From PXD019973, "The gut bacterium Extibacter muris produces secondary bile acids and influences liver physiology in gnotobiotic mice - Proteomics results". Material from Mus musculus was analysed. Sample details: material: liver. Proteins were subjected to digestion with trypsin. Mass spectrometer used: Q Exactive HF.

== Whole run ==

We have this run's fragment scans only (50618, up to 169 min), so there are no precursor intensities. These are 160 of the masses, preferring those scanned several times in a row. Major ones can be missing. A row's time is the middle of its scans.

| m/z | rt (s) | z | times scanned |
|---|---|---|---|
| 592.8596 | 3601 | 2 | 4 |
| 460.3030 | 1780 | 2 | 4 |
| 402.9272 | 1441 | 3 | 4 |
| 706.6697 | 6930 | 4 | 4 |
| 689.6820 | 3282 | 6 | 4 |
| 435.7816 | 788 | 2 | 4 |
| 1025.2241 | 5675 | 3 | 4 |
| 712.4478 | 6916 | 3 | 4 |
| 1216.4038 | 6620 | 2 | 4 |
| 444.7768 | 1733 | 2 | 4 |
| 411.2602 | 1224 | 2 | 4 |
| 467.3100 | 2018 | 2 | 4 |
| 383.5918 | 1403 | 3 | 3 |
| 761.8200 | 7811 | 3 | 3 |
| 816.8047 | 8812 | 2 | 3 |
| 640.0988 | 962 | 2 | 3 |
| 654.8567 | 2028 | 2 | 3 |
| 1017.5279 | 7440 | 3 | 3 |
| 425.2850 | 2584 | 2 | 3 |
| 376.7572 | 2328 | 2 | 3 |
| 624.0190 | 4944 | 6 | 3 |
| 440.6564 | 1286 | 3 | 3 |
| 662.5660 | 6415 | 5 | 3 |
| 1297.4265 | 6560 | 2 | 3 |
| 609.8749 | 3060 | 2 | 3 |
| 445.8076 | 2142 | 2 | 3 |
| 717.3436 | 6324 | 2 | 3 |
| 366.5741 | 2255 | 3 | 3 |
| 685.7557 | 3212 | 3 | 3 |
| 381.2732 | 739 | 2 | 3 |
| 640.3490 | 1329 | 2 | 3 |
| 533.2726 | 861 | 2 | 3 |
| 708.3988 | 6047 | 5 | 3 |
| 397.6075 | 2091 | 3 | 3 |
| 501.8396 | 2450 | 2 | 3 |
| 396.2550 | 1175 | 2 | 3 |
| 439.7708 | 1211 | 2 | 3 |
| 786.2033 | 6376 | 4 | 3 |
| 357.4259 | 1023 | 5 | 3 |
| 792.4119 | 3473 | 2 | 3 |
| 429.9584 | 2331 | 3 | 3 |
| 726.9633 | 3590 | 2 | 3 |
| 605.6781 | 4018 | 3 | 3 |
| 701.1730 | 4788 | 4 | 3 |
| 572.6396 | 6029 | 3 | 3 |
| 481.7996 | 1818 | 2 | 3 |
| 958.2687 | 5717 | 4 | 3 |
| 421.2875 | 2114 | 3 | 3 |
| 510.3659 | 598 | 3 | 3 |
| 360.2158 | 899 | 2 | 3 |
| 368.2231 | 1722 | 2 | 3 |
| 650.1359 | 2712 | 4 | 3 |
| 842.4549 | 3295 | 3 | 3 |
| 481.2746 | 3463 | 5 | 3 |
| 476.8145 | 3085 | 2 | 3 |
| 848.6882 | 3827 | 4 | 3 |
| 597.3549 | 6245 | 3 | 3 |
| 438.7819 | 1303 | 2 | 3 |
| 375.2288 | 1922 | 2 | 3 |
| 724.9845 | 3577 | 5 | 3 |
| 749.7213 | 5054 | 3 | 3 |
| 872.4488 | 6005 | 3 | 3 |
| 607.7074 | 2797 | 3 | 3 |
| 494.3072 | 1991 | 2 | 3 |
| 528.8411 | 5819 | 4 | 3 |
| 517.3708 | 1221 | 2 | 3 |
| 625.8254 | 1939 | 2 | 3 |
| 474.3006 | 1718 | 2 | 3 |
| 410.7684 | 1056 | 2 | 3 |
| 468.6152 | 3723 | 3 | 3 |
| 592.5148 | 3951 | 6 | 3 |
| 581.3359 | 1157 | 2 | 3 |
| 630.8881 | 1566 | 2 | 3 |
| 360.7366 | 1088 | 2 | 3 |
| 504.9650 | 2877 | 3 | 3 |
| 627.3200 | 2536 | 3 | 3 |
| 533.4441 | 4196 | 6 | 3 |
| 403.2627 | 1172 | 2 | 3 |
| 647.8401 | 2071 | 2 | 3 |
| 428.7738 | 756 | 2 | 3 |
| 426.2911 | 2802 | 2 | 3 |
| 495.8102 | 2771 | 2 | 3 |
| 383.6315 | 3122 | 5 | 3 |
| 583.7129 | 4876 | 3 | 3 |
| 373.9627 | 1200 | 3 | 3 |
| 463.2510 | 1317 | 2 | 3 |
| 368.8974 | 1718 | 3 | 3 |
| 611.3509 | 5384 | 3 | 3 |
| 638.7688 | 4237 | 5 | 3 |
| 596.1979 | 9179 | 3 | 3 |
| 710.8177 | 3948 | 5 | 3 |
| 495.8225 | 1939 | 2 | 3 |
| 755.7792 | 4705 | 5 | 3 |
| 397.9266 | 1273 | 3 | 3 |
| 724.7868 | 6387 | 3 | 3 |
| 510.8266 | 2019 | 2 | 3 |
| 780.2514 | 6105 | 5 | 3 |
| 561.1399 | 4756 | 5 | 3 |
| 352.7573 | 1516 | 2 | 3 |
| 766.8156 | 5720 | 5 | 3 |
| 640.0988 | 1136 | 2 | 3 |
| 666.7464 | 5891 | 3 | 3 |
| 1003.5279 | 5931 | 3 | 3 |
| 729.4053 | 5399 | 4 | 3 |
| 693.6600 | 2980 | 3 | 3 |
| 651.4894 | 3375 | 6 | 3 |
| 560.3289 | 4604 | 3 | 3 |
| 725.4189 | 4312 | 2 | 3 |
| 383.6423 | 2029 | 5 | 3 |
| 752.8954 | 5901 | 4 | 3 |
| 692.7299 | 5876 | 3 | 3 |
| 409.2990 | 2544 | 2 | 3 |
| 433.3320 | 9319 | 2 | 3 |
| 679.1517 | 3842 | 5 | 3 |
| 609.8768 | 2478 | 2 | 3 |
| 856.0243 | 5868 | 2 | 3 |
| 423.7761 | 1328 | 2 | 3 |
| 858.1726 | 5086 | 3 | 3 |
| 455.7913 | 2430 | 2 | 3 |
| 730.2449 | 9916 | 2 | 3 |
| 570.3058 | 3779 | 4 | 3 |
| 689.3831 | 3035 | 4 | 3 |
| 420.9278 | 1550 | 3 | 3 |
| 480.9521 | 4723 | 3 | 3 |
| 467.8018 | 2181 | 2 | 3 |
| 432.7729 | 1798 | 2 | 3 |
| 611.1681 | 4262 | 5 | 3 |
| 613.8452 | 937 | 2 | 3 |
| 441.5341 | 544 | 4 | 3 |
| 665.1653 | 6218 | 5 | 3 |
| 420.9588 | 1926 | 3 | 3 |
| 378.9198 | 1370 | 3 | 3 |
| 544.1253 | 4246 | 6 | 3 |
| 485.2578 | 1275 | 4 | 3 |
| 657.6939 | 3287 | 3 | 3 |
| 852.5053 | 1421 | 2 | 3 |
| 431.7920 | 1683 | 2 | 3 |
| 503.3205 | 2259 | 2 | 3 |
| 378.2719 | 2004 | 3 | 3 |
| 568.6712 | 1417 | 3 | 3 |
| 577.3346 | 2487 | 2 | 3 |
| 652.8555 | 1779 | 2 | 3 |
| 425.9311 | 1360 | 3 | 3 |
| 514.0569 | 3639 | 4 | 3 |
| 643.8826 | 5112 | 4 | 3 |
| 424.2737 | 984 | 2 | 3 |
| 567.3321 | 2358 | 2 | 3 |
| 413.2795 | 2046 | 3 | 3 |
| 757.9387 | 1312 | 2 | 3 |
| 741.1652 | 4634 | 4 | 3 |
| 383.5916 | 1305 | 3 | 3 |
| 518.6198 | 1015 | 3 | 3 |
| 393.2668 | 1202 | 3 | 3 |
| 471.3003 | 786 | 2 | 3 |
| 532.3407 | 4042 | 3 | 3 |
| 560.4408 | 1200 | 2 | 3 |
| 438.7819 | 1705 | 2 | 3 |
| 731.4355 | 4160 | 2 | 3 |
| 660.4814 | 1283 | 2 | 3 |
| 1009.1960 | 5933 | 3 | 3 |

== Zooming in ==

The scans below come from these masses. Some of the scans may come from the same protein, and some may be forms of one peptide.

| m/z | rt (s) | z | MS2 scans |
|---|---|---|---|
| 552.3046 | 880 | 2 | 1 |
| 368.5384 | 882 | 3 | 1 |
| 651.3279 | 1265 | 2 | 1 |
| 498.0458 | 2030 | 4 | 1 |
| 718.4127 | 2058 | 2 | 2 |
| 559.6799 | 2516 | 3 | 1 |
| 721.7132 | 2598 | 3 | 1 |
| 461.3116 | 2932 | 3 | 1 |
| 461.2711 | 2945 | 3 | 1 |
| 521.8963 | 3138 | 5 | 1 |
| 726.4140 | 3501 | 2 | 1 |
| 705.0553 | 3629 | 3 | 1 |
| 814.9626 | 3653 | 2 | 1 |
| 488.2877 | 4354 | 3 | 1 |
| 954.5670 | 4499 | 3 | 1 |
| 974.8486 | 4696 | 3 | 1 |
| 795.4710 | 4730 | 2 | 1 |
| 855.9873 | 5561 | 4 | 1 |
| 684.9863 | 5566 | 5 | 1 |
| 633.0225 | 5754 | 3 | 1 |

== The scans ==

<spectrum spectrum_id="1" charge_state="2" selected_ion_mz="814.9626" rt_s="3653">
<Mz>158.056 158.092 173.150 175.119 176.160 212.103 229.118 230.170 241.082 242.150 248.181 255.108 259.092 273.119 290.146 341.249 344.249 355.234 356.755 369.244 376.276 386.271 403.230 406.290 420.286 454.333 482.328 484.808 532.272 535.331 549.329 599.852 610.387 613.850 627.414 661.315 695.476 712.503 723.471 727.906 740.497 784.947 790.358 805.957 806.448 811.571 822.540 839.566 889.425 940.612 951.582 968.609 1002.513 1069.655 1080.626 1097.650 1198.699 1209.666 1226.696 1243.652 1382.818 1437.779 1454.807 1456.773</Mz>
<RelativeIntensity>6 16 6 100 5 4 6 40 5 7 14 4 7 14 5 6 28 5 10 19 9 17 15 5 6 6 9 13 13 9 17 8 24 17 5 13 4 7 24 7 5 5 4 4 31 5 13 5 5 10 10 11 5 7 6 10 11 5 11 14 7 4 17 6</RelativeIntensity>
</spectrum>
What each peak is:
158.092: y1-NH3
175.119: y1
229.118: internal VE
230.170: cleaved tag
241.082: internal EE-H2O
242.150: internal IQ
259.092: internal EE
273.119: y2-NH3
290.146: y2
355.234: internal IQL
386.271: b1
403.230: y3
420.286: b5^2+
482.328: b2-NH3
484.808: b6^2+
532.272: y4
549.329: b7^2+
610.387: b3-NH3
613.850: b8^2+
627.414: b3
661.315: y5
712.503: a4
723.471: b4-NH3
727.906: b10^2+
740.497: b4
790.358: y6
805.957: prec-H2O^2+
806.448: prec-NH3^2+
811.571: a5
822.540: b5-NH3
839.566: b5
889.425: y7
940.612: a6
951.582: b6-NH3
968.609: b6
1002.513: y8
1069.655: a7
1080.626: b7-NH3
1097.650: b7
1198.699: a8
1209.666: b8-NH3
1226.696: b8
1243.652: y10
1437.779: b10-NH3
1454.807: b10
Matches: {"(tmt)-RIQLVEEELDR": 0.99}
From: Isoform 2 of Tropomyosin alpha-3 chain (Tpm3, P21107-2) (or a close relative)

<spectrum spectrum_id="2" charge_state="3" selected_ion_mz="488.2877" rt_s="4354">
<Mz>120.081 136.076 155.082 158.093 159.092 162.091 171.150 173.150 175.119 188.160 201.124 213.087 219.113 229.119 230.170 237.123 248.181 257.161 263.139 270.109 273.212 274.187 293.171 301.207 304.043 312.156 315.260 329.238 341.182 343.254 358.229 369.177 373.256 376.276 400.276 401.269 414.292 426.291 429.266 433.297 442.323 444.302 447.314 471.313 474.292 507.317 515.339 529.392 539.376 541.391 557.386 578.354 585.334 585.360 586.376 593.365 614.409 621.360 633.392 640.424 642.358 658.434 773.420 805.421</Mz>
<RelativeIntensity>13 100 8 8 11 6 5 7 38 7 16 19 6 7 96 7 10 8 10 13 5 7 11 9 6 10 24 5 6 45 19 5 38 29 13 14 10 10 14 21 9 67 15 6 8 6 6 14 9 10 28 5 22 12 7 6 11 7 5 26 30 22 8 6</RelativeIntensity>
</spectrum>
What each peak is:
158.093: y1-NH3
175.119: y1
230.170: cleaved tag
315.260: a1
343.254: b1
414.292: b2
515.339: b3
586.376: b4
Matches: {"(tmt)-IATATLMLQNR isolated at M+2": 0.40, "something unlisted": 0.60}
From: Cingulin-like protein 1 (Cgnl1, Q6AW69), if the peptide is right

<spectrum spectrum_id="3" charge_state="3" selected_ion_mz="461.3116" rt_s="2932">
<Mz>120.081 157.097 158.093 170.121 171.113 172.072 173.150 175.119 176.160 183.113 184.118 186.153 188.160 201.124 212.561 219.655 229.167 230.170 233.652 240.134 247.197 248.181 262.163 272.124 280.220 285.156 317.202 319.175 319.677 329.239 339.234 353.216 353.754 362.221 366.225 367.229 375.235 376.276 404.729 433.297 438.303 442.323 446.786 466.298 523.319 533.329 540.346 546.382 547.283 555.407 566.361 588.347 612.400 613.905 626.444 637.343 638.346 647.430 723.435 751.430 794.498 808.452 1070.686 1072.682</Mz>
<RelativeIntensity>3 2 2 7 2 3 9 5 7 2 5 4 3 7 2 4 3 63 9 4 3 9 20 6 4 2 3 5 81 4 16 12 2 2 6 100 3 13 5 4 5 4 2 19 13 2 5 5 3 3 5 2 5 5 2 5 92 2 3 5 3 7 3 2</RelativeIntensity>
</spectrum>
What each peak is: nothing assigned
Matches: unidentified

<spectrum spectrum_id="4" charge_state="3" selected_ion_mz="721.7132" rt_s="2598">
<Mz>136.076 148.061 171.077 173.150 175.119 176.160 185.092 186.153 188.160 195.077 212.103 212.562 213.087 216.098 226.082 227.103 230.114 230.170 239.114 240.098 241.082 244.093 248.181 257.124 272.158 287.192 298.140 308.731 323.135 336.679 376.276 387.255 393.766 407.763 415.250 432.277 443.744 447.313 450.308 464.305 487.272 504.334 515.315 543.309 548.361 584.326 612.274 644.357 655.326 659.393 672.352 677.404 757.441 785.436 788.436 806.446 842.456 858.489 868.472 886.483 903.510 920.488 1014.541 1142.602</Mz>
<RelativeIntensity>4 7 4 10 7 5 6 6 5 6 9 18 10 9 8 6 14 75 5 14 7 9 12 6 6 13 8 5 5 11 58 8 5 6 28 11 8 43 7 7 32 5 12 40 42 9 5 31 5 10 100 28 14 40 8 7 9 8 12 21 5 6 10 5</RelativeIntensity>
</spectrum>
What each peak is:
212.103: internal TQ-H2O
216.098: internal TN
226.082: internal NE-H2O
230.114: internal TQ
230.170: cleaved tag
244.093: internal NE
257.124: internal QQ
287.192: b1
376.276: y1
387.255: a2
415.250: b2
447.313: y2
515.315: a3
543.309: b3
548.361: y3
644.357: a4
655.326: b4-NH3
659.393: y4-H2O
672.352: b4
677.404: y4
757.441: a5
785.436: b5
788.436: y5-H2O
806.446: y5
858.489: a6
868.472: b6-H2O
886.483: b6
920.488: y6
1014.541: b7
1142.602: b8
Matches: {"(tmt)-GQQELTQQTNEETAK(tmt)": 0.99}
From: Cingulin-like protein 1 (Cgnl1, Q6AW69)

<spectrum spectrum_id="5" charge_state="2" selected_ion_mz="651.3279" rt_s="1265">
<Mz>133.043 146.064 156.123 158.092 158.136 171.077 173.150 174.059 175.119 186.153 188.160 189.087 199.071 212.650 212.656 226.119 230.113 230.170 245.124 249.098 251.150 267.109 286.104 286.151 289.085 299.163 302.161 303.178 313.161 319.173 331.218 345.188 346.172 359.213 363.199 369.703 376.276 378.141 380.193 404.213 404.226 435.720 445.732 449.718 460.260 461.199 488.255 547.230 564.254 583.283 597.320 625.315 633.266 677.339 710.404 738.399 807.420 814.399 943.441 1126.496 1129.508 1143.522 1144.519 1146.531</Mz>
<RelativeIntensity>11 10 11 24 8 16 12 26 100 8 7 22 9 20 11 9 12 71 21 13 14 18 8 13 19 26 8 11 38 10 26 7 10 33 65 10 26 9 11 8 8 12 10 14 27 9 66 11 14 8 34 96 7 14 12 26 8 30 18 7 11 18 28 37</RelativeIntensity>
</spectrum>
What each peak is:
133.043: imm C(cam)
158.092: y1-NH3
175.119: y1
230.113: internal TQ
230.170: cleaved tag
249.098: internal EH-H2O
251.150: internal HL
267.109: internal EH
286.151: y2-NH3
303.178: y2
331.218: a1
359.213: b1
369.703: b4^2+
380.193: internal EHL
404.226: y3
449.718: b5^2+
460.260: a2
488.255: b2
547.230: y4-NH3
564.254: y4
597.320: a3
625.315: b3
677.339: y5
710.404: a4
738.399: b4
814.399: y6
943.441: y7
Matches: {"(tmt)-EEHLC(cam)TQR": 0.99}
From: Isoform 2 of Tropomyosin alpha-3 chain (Tpm3, P21107-2) (or a close relative)

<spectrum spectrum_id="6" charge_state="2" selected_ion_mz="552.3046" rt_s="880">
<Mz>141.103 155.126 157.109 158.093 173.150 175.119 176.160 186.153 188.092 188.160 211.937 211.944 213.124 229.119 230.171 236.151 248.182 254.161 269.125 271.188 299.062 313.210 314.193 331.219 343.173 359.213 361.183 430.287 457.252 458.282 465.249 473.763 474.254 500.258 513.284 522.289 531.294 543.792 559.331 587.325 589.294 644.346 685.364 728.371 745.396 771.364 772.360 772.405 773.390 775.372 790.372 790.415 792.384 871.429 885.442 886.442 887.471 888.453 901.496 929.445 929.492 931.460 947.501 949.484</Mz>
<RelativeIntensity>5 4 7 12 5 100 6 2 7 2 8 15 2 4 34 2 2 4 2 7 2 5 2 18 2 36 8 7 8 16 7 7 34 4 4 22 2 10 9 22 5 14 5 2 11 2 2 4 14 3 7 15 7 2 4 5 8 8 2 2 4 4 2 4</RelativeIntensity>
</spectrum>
What each peak is:
157.109: y1-H2O
158.093: y1-NH3
175.119: y1
229.119: internal VE
230.171: cleaved tag
313.210: y2-H2O
314.193: y2-NH3
331.219: y2
343.173: internal GER
359.213: b1
430.287: a2
458.282: b2
465.249: b6^2+
500.258: y4-NH3
543.792: prec-NH3^2+
559.331: a3
587.325: b3
644.346: b4
728.371: y6-NH3
745.396: y6
773.390: b5
901.496: a6
929.492: b6
Matches: {"(tmt)-EVEGERR": 0.98}
From: Isoform 2 of Tropomyosin alpha-3 chain (Tpm3, P21107-2) (or a close relative)

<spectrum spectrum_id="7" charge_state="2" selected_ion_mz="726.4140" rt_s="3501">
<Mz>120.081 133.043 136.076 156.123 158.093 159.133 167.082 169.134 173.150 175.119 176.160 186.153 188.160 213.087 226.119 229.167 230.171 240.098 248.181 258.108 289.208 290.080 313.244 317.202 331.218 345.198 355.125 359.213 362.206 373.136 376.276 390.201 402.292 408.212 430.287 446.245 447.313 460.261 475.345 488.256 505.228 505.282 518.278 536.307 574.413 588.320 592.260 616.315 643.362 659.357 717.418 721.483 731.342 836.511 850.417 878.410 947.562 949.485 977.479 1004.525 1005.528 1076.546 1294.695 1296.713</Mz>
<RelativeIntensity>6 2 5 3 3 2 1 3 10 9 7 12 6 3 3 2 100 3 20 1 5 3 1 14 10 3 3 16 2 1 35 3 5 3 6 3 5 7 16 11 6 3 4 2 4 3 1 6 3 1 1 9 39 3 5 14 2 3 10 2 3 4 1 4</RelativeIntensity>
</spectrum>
What each peak is:
120.081: imm F
230.171: cleaved tag
331.218: a1
355.125: internal EQD-H2O
359.213: b1
373.136: internal EQD
376.276: y1
460.261: a2
475.345: y2
488.256: b2
574.413: y3
588.320: a3
616.315: b3
721.483: y4
731.342: b4
836.511: y5
850.417: a5
878.410: b5
949.485: a6
977.479: b6
1076.546: b7
Matches: {"(tmt)-EEQDFVVK(tmt)": 0.99}
From: Asialoglycoprotein receptor 2 (Asgr2, P24721)

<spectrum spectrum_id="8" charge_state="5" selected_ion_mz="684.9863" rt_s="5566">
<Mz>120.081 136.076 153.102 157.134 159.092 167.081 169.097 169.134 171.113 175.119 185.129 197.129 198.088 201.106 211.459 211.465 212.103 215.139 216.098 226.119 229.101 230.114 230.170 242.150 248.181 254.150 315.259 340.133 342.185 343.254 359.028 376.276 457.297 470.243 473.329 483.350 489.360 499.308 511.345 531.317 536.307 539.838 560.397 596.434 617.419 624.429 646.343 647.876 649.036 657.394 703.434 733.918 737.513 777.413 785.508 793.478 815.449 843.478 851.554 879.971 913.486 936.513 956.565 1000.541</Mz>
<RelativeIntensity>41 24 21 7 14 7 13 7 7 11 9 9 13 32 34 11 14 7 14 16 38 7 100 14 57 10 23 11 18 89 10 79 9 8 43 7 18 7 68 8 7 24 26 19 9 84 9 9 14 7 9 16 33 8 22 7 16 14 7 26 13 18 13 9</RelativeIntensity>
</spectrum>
What each peak is:
136.076: imm Y
157.134: internal AL-CO
169.097: internal PA
185.129: internal AL
198.088: internal NT-H2O
201.106: internal PM-CO
212.103: internal TQ-H2O
216.098: internal NT
226.119: internal QP
229.101: internal PM
230.114: internal TQ
230.170: cleaved tag
242.150: internal LQ
315.259: a1
342.185: internal PML
343.254: b1
376.276: y1
470.243: internal QPML
483.350: a3
489.360: y2
511.345: b3
539.838: y7^2+
560.397: y3
596.434: a4
624.429: b4
647.876: y9^2+
733.918: y11^2+
737.513: b5
785.508: y5
815.449: y12^2+
851.554: b6
879.971: y13^2+
936.513: y14^2+
1000.541: y15^2+
Matches: {"(tmt)-IPALLNTQPMLQLEYTATDRHPQALK(tmt)": 0.99}
From: Fatty acid synthase (Fasn, P19096)

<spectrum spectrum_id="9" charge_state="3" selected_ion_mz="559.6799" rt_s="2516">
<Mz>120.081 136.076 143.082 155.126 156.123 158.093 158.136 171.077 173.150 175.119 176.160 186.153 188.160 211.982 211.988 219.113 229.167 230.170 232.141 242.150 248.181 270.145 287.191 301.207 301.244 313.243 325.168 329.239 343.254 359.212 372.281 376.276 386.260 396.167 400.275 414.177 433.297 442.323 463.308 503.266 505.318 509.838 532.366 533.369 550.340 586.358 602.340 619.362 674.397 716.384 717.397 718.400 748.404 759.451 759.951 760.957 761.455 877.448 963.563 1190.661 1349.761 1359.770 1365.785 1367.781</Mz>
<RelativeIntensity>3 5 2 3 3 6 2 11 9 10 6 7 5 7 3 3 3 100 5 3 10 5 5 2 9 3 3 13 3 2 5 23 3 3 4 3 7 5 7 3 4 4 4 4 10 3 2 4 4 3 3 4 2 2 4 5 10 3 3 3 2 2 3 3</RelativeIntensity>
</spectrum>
What each peak is:
230.170: cleaved tag
301.244: a1
329.239: b1
376.276: y1
442.323: b2
505.318: y2
586.358: b6^2+
602.340: y3-NH3
619.362: y3
674.397: y7^2+
748.404: y4
877.448: y5
Matches: {"(tmt)-VLK(tmt)EENEK(tmt) isolated at M+1": 0.99}
From: Cingulin-like protein 1 (Cgnl1, Q6AW69)

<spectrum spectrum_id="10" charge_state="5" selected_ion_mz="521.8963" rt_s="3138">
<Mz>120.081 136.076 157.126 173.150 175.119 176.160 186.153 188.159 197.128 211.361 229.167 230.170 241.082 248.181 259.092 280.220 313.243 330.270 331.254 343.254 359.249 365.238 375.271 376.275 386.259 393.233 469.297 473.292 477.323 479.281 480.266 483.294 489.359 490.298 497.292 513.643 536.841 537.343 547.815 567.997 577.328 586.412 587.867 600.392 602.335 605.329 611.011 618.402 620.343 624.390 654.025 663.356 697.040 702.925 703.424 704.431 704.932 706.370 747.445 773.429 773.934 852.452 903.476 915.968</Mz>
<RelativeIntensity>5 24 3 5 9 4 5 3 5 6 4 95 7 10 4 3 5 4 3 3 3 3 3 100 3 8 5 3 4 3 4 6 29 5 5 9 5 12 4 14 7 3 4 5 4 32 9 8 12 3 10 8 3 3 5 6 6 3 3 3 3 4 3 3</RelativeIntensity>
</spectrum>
What each peak is:
136.076: imm Y
230.170: cleaved tag
241.082: internal EE-H2O
259.092: internal EE
359.249: y1-NH3
365.238: a1
376.275: y1
393.233: b1
473.292: internal DK(tmt)
480.266: b2
483.294: b4^2+
489.359: y2
547.815: b5^2+
577.328: b8^3+
600.392: y3-H2O
602.335: internal K(tmt)ED
605.329: b6^2+
618.402: y3
620.343: b9^3+
663.356: b10^3+
706.370: b11^3+
747.445: y4
Matches: {"(tmt)-YSQK(tmt)EDK(tmt)YEEEIK(tmt)": 0.99}
From: Isoform 2 of Tropomyosin alpha-3 chain (Tpm3, P21107-2) (or a close relative)

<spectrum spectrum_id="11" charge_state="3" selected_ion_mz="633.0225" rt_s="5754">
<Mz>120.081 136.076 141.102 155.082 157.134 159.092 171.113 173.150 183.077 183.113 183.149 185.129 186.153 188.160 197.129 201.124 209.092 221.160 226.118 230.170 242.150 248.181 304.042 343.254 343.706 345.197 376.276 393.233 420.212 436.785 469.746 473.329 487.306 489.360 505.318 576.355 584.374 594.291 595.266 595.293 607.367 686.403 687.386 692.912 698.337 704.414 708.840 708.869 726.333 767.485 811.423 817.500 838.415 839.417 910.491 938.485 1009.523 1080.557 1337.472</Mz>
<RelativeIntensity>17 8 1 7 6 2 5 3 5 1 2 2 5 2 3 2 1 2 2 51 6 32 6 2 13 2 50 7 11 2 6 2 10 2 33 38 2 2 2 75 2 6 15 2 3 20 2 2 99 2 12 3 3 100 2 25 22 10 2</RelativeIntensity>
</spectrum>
What each peak is:
136.076: imm Y
157.134: internal AI-CO
171.113: internal VA
185.129: internal AI
230.170: cleaved tag
242.150: internal IQ
343.706: y4-H2O^2+
376.276: y1
393.233: b1
487.306: y2-H2O
505.318: y2
576.355: y3
595.293: b3
686.403: y4-H2O
687.386: y4-NH3
698.337: a4
704.414: y4
726.333: b4
811.423: a5
817.500: y5
839.417: b5
910.491: a6
938.485: b6
1009.523: b7
1080.557: b8
Matches: {"(tmt)-YSDMIVAAIQAEK(tmt)": 0.99}
From: Histone H1.0 (H1-0, P10922)

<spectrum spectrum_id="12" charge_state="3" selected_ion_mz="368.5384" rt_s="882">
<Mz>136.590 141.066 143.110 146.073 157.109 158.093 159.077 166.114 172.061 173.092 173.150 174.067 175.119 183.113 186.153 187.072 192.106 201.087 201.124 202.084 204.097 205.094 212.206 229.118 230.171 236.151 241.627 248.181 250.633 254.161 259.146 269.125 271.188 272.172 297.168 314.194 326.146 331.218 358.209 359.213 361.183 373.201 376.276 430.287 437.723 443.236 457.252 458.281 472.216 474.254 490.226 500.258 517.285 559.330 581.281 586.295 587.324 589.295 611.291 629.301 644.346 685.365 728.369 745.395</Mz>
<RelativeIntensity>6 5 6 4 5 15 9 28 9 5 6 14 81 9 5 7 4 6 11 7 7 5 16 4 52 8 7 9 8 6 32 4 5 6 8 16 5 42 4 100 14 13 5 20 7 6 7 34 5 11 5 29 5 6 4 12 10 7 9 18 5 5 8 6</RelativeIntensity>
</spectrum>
The same neutral mass as scan 6, at another charge and at about the same time. The peaks in common include scan 6's b1, b2, b3, b4, y1, y2 and y6.
What each peak is:
157.109: y1-H2O
158.093: y1-NH3
159.077: internal EG-CO
166.114: y2^2+
175.119: y1
187.072: internal EG
201.124: internal VE-CO
229.118: internal VE
230.171: cleaved tag
250.633: y4-NH3^2+
259.146: y4^2+
314.194: y2-NH3
331.218: y2
359.213: b1
373.201: y6^2+
430.287: a2
443.236: y3-NH3
458.281: b2
472.216: internal EGER
500.258: y4-NH3
517.285: y4
559.330: a3
587.324: b3
629.301: y5-NH3
644.346: b4
728.369: y6-NH3
745.395: y6
Matches: {"(tmt)-EVEGERR": 0.99}
From: Isoform 2 of Tropomyosin alpha-3 chain (Tpm3, P21107-2) (or a close relative)

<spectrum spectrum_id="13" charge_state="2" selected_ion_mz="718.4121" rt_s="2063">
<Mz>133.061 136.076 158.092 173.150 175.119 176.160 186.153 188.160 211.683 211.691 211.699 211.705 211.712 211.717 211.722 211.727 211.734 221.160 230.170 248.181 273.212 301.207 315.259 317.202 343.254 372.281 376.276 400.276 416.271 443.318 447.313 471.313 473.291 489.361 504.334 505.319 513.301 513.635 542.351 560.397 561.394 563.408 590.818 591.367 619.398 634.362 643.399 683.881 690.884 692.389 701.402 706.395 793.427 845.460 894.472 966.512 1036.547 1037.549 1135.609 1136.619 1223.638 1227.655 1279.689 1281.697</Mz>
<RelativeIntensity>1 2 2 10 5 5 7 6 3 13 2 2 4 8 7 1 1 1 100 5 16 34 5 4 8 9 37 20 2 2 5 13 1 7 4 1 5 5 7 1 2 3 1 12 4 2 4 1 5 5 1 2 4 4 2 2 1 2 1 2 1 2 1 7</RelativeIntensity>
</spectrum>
What each peak is:
230.170: cleaved tag
273.212: a1
301.207: b1
372.281: a2
376.276: y1
400.276: b2
443.318: a3
447.313: y2
471.313: b3
504.334: y3
542.351: b4
591.367: y4
643.399: b5
706.395: y5
793.427: y6
845.460: b7
894.472: y7
1036.547: y9
1037.549: y9 iso1
1135.609: y10
1136.619: y10 iso1
Matches: {"(tmt)-AVAATSDSGAK(tmt)": 0.99}
From: Cingulin-like protein 1 (Cgnl1, Q6AW69)

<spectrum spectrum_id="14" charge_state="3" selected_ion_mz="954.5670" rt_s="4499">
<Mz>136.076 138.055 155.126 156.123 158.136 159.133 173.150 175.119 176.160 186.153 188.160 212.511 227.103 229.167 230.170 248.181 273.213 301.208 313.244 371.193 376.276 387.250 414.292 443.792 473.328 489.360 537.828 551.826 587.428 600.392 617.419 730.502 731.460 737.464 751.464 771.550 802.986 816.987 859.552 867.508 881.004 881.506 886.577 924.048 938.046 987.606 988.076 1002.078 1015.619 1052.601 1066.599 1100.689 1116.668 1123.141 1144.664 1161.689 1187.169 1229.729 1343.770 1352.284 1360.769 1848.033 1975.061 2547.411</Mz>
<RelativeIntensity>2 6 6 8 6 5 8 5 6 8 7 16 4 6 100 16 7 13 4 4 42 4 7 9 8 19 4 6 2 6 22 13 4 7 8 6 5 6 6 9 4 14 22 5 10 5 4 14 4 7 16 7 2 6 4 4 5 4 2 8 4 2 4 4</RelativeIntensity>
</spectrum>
What each peak is:
230.170: cleaved tag
273.213: a1
301.208: b1
371.193: internal ELQ
376.276: y1
414.292: b2
443.792: b4^2+
489.360: y2
600.392: y3-NH3
617.419: y3
730.502: y4
751.464: b7^2+
771.550: b3
816.987: b8^2+
859.552: y5
881.506: b9^2+
886.577: b4
924.048: y11^2+
938.046: b10^2+
987.606: y6
1002.078: b11^2+
1015.619: b5
1066.599: b12^2+
1100.689: y7
1116.668: a6
1123.141: b13^2+
1144.664: b6
1187.169: b14^2+
1229.729: y8
1360.769: y9
Matches: {"(tmt)-ALK(tmt)DEEK(tmt)MELQEIQLK(tmt)": 0.99}
From: Isoform 2 of Tropomyosin alpha-3 chain (Tpm3, P21107-2) (or a close relative)

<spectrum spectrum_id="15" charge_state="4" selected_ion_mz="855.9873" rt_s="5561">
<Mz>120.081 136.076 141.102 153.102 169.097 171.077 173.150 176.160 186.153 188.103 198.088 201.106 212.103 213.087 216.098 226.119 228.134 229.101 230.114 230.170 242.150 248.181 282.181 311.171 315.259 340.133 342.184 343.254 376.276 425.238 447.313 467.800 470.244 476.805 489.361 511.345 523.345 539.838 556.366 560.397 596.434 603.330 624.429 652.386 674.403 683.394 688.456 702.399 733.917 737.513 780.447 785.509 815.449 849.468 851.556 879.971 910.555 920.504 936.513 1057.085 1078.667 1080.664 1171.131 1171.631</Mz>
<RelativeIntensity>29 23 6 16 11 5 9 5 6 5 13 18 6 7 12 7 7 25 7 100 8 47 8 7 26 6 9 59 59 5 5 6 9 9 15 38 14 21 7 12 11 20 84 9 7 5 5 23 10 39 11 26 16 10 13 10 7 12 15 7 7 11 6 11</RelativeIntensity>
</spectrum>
The same neutral mass as scan 8, in a different charge state and at about the same time. Recurring here: scan 8's y2, y3, y5, y7^2+, y11^2+, y12^2+, y13^2+ and y14^2+.
What each peak is:
136.076: imm Y
141.102: internal PA-CO
169.097: internal PA
188.103: internal NT-CO
198.088: internal NT-H2O
201.106: internal PM-CO
212.103: internal TQ-H2O
216.098: internal NT
226.119: internal QP
228.134: internal LN
229.101: internal PM
230.114: internal TQ
230.170: cleaved tag
242.150: internal LQ
282.181: internal PAL
315.259: a1
342.184: internal PML
343.254: b1
376.276: y1
470.244: internal QPML
489.361: y2
511.345: b3
539.838: y7^2+
560.397: y3
596.434: a4
624.429: b4
683.394: y10^2+
688.456: y4
733.917: y11^2+
737.513: b5
785.509: y5
815.449: y12^2+
851.556: b6
879.971: y13^2+
936.513: y14^2+
1057.085: y16^2+
1078.667: y7
1080.664: b8
1171.131: y18^2+
1171.631: y18^2+ iso1
Matches: {"(tmt)-IPALLNTQPMLQLEYTATDRHPQALK(tmt)": 0.90}
From: Fatty acid synthase (Fasn, P19096)

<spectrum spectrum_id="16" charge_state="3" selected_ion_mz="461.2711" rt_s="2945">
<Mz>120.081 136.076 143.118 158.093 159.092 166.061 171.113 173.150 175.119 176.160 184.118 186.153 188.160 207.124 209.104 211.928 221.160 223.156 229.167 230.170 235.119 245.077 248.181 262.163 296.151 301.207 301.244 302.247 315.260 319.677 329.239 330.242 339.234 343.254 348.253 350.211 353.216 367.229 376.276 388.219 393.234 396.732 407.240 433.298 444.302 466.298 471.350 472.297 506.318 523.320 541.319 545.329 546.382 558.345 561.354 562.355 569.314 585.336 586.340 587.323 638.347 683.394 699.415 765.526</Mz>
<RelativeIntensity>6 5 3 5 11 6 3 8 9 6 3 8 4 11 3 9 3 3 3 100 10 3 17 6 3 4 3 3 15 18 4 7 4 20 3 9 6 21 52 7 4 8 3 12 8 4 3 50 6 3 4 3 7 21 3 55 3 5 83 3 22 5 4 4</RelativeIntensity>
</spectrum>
What each peak is:
159.092: imm W
207.124: internal PH-CO
230.170: cleaved tag
235.119: internal PH
315.260: a1
343.254: b1
350.211: y3^2+
376.276: y1
444.302: a2
472.297: b2
545.329: y2-NH3
558.345: a3
562.355: y2
569.314: b3-NH3
586.340: b3
683.394: b4
699.415: y3
Matches: {"(tmt)-IENPHWK(tmt)": 0.99}
From: Asialoglycoprotein receptor 2 (Asgr2, P24721)

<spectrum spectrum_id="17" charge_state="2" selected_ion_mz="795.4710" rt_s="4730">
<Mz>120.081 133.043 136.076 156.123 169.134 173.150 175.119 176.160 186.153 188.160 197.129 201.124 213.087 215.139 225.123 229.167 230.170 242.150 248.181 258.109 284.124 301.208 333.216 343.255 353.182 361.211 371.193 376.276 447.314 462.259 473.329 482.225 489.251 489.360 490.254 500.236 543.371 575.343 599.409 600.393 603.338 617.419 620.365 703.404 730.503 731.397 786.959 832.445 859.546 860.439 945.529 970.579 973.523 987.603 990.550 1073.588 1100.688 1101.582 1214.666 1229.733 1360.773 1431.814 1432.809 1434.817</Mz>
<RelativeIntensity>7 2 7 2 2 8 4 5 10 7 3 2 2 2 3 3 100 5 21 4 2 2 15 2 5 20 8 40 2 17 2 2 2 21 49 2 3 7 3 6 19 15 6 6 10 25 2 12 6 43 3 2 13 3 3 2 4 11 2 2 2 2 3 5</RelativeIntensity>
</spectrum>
What each peak is:
230.170: cleaved tag
242.150: internal LQ
258.109: internal QE
333.216: a1
353.182: internal ELQ-H2O
361.211: b1
371.193: internal ELQ
376.276: y1
462.259: a2
489.360: y2
490.254: b2
500.236: internal ELQE
575.343: a3
599.409: y3-H2O
600.393: y3-NH3
603.338: b3
617.419: y3
703.404: a4
730.503: y4
731.397: b4
786.959: prec-NH3^2+
832.445: a5
859.546: y5
860.439: b5
945.529: a6
970.579: y6-NH3
973.523: b6
987.603: y6
1073.588: a7
1100.688: y7
1101.582: b7
1214.666: b8
1229.733: y8
Matches: {"(tmt)-MELQEIQLK(tmt)": 0.50, "(tmt)-MEIQEIQLK(tmt)": 0.50}
Leucine and isoleucine cannot be told apart here.
From: Isoform 2 of Tropomyosin alpha-3 chain (Tpm3, P21107-2) (or a close relative)

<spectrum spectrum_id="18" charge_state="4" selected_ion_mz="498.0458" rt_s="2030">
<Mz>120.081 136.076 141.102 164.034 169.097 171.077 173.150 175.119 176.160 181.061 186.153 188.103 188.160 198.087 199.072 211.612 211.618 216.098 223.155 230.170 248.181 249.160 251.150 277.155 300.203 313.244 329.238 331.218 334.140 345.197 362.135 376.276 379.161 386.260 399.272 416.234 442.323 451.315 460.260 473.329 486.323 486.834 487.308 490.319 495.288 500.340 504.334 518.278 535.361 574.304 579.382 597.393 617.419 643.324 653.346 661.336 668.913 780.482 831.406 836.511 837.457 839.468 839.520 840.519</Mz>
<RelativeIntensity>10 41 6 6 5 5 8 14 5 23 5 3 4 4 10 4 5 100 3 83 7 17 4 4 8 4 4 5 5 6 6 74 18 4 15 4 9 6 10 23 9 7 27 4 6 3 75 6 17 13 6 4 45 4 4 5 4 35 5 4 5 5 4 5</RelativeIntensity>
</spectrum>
What each peak is:
230.170: cleaved tag
331.218: b1
376.276: y1
451.315: y4^2+
460.260: b2
473.329: y2
486.834: y5^2+
535.361: y6^2+
574.304: b3
643.324: b4-H2O
661.336: b4
831.406: b6-H2O
Matches: {"(tmt)-TENSTSAPAAK(tmt)PK(tmt)": 0.99}
From: Histone H1.0 (H1-0, P10922)

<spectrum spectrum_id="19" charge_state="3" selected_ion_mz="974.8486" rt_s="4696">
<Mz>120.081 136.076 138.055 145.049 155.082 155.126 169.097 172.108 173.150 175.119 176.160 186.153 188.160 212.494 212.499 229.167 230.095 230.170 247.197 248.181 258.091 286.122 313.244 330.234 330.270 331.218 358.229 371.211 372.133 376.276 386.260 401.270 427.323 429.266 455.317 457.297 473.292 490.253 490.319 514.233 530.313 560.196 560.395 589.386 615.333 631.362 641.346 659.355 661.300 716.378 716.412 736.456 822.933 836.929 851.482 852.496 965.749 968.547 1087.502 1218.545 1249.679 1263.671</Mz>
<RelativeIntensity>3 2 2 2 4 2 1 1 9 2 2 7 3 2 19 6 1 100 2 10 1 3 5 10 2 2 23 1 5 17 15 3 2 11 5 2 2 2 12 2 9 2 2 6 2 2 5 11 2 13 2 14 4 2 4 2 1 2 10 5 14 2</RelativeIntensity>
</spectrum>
What each peak is:
120.081: imm F
155.082: internal GP
230.095: internal PC(cam)-CO
230.170: cleaved tag
258.091: internal PC(cam)
286.122: internal PGM
330.234: a1
358.229: b1
372.133: internal PC(cam)N
376.276: y1
401.270: a2
427.323: internal PK(tmt)-CO
429.266: b2
455.317: internal PK(tmt)
473.292: y2-NH3
490.319: y2
514.233: internal PGMLD
530.313: b3
589.386: y3
631.362: a4
641.346: b4-H2O
659.355: b4
661.300: internal PGMLDF
716.378: b5
736.456: y4
836.929: b11^2+
851.482: y5
852.496: y11^2+
1087.502: b8
1218.545: b9
1249.679: y9
Matches: {"(tmt)-QATEGPC(cam)NMPK(tmt)PGMLDFVNK(tmt) isolated at M+1": 0.99}
From: Enoyl-CoA delta isomerase 2 (Eci2, Q9WUR2)

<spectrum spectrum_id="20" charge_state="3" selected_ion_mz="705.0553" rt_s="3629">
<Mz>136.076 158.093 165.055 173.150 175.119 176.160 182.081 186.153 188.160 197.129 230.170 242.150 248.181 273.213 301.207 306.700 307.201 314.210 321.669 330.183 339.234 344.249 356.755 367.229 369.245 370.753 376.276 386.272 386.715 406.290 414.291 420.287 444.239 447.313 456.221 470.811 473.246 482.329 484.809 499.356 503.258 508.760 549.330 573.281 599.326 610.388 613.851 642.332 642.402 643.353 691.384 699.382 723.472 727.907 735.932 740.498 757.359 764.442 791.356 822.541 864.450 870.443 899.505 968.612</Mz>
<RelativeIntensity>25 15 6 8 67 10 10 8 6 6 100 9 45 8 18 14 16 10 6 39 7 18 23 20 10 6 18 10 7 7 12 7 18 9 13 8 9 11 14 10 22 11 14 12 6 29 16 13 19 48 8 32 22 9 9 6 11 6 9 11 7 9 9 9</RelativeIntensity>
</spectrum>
Relative to scan 1, the neutral mass is about 484.23 Da heavier. Shared peaks include that scan's b4, b5^2+, b6, b6^2+, b7^2+, b8^2+, b10^2+ and y1.
What each peak is:
158.093: y1-NH3
175.119: y1
230.170: cleaved tag
242.150: internal IQ
314.210: b3^2+
321.669: y5-NH3^2+
330.183: y5^2+
370.753: b4^2+
386.272: b1
420.287: b5^2+
444.239: y7^2+
482.329: b2-NH3
484.809: b6^2+
499.356: b2
503.258: y4
508.760: y8^2+
549.330: b7^2+
573.281: y9^2+
610.388: b3-NH3
613.851: b8^2+
642.332: y5-NH3
699.382: prec-NH3^3+
723.472: b4-NH3
727.907: b10^2+
740.498: b4
757.359: y6-NH3
822.541: b5-NH3
864.450: y14^2+
870.443: y7-NH3
968.612: b6
Matches: {"(tmt)-RIQLVEEELDRAQER": 0.99}
From: Isoform 2 of Tropomyosin alpha-3 chain (Tpm3, P21107-2) (or a close relative)

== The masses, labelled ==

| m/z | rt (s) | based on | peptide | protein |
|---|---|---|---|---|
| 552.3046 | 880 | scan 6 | (tmt)-EVEGERR | Tpm3 (or a close relative) |
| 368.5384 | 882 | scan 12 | (tmt)-EVEGERR | Tpm3 (or a close relative) |
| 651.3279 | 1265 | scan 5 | (tmt)-EEHLC(cam)TQR | Tpm3 (or a close relative) |
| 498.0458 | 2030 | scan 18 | (tmt)-TENSTSAPAAK(tmt)PK(tmt) | H1-0 |
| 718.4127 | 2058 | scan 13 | (tmt)-AVAATSDSGAK(tmt) | Cgnl1 |
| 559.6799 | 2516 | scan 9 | (tmt)-VLK(tmt)EENEK(tmt) isolated at M+1 | Cgnl1 |
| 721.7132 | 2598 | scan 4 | (tmt)-GQQELTQQTNEETAK(tmt) | Cgnl1 |
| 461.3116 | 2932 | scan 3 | unknown | - |
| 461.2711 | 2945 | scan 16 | (tmt)-IENPHWK(tmt) | Asgr2 |
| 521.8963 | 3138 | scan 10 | (tmt)-YSQK(tmt)EDK(tmt)YEEEIK(tmt) | Tpm3 (or a close relative) |
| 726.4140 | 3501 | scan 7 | (tmt)-EEQDFVVK(tmt) | Asgr2 |
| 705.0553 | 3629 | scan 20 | (tmt)-RIQLVEEELDRAQER | Tpm3 (or a close relative) |
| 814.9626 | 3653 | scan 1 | (tmt)-RIQLVEEELDR | Tpm3 (or a close relative) |
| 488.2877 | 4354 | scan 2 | (tmt)-IATATLMLQNR isolated at M+2 (only a guess) | Cgnl1, if the peptide is right |
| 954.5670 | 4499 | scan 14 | (tmt)-ALK(tmt)DEEK(tmt)MELQEIQLK(tmt) | Tpm3 (or a close relative) |
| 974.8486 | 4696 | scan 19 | (tmt)-QATEGPC(cam)NMPK(tmt)PGMLDFVNK(tmt) isolated at M+1 | Eci2 |
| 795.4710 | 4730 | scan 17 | (tmt)-MELQEIQLK(tmt) (I or L uncertain) | Tpm3 (or a close relative) |
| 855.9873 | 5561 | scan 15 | (tmt)-IPALLNTQPMLQLEYTATDRHPQALK(tmt) | Fasn |
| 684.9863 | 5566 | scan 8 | (tmt)-IPALLNTQPMLQLEYTATDRHPQALK(tmt) | Fasn |
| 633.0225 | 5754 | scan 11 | (tmt)-YSDMIVAAIQAEK(tmt) | H1-0 |

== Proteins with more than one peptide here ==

- Scans 1, 5, 6, 10, 12, 14, 17 and 20: 7 peptides of Isoform 2 of Tropomyosin alpha-3 chain (Tpm3, P21107-2). These scans cover residues 34-40, 55-69, 98-113, 178-190 and 229-236 of its 248 residues. Each could also come from a close relative.
- Scans 4, 9 and 13: 3 peptides of Cingulin-like protein 1 (Cgnl1, Q6AW69). These scans cover residues 506-516, 538-552 and 822-829 of its 1297 residues. Scan 2 may belong here too.
- Scans 7 and 16: 2 peptides of Asialoglycoprotein receptor 2 (Asgr2, P24721). These scans cover residues 35-41 and 212-219 of its 301 residues.
- Scans 11 and 18: 2 peptides of Histone H1.0 (H1-0, P10922). These scans cover residues 2-14 and 28-40 of its 194 residues.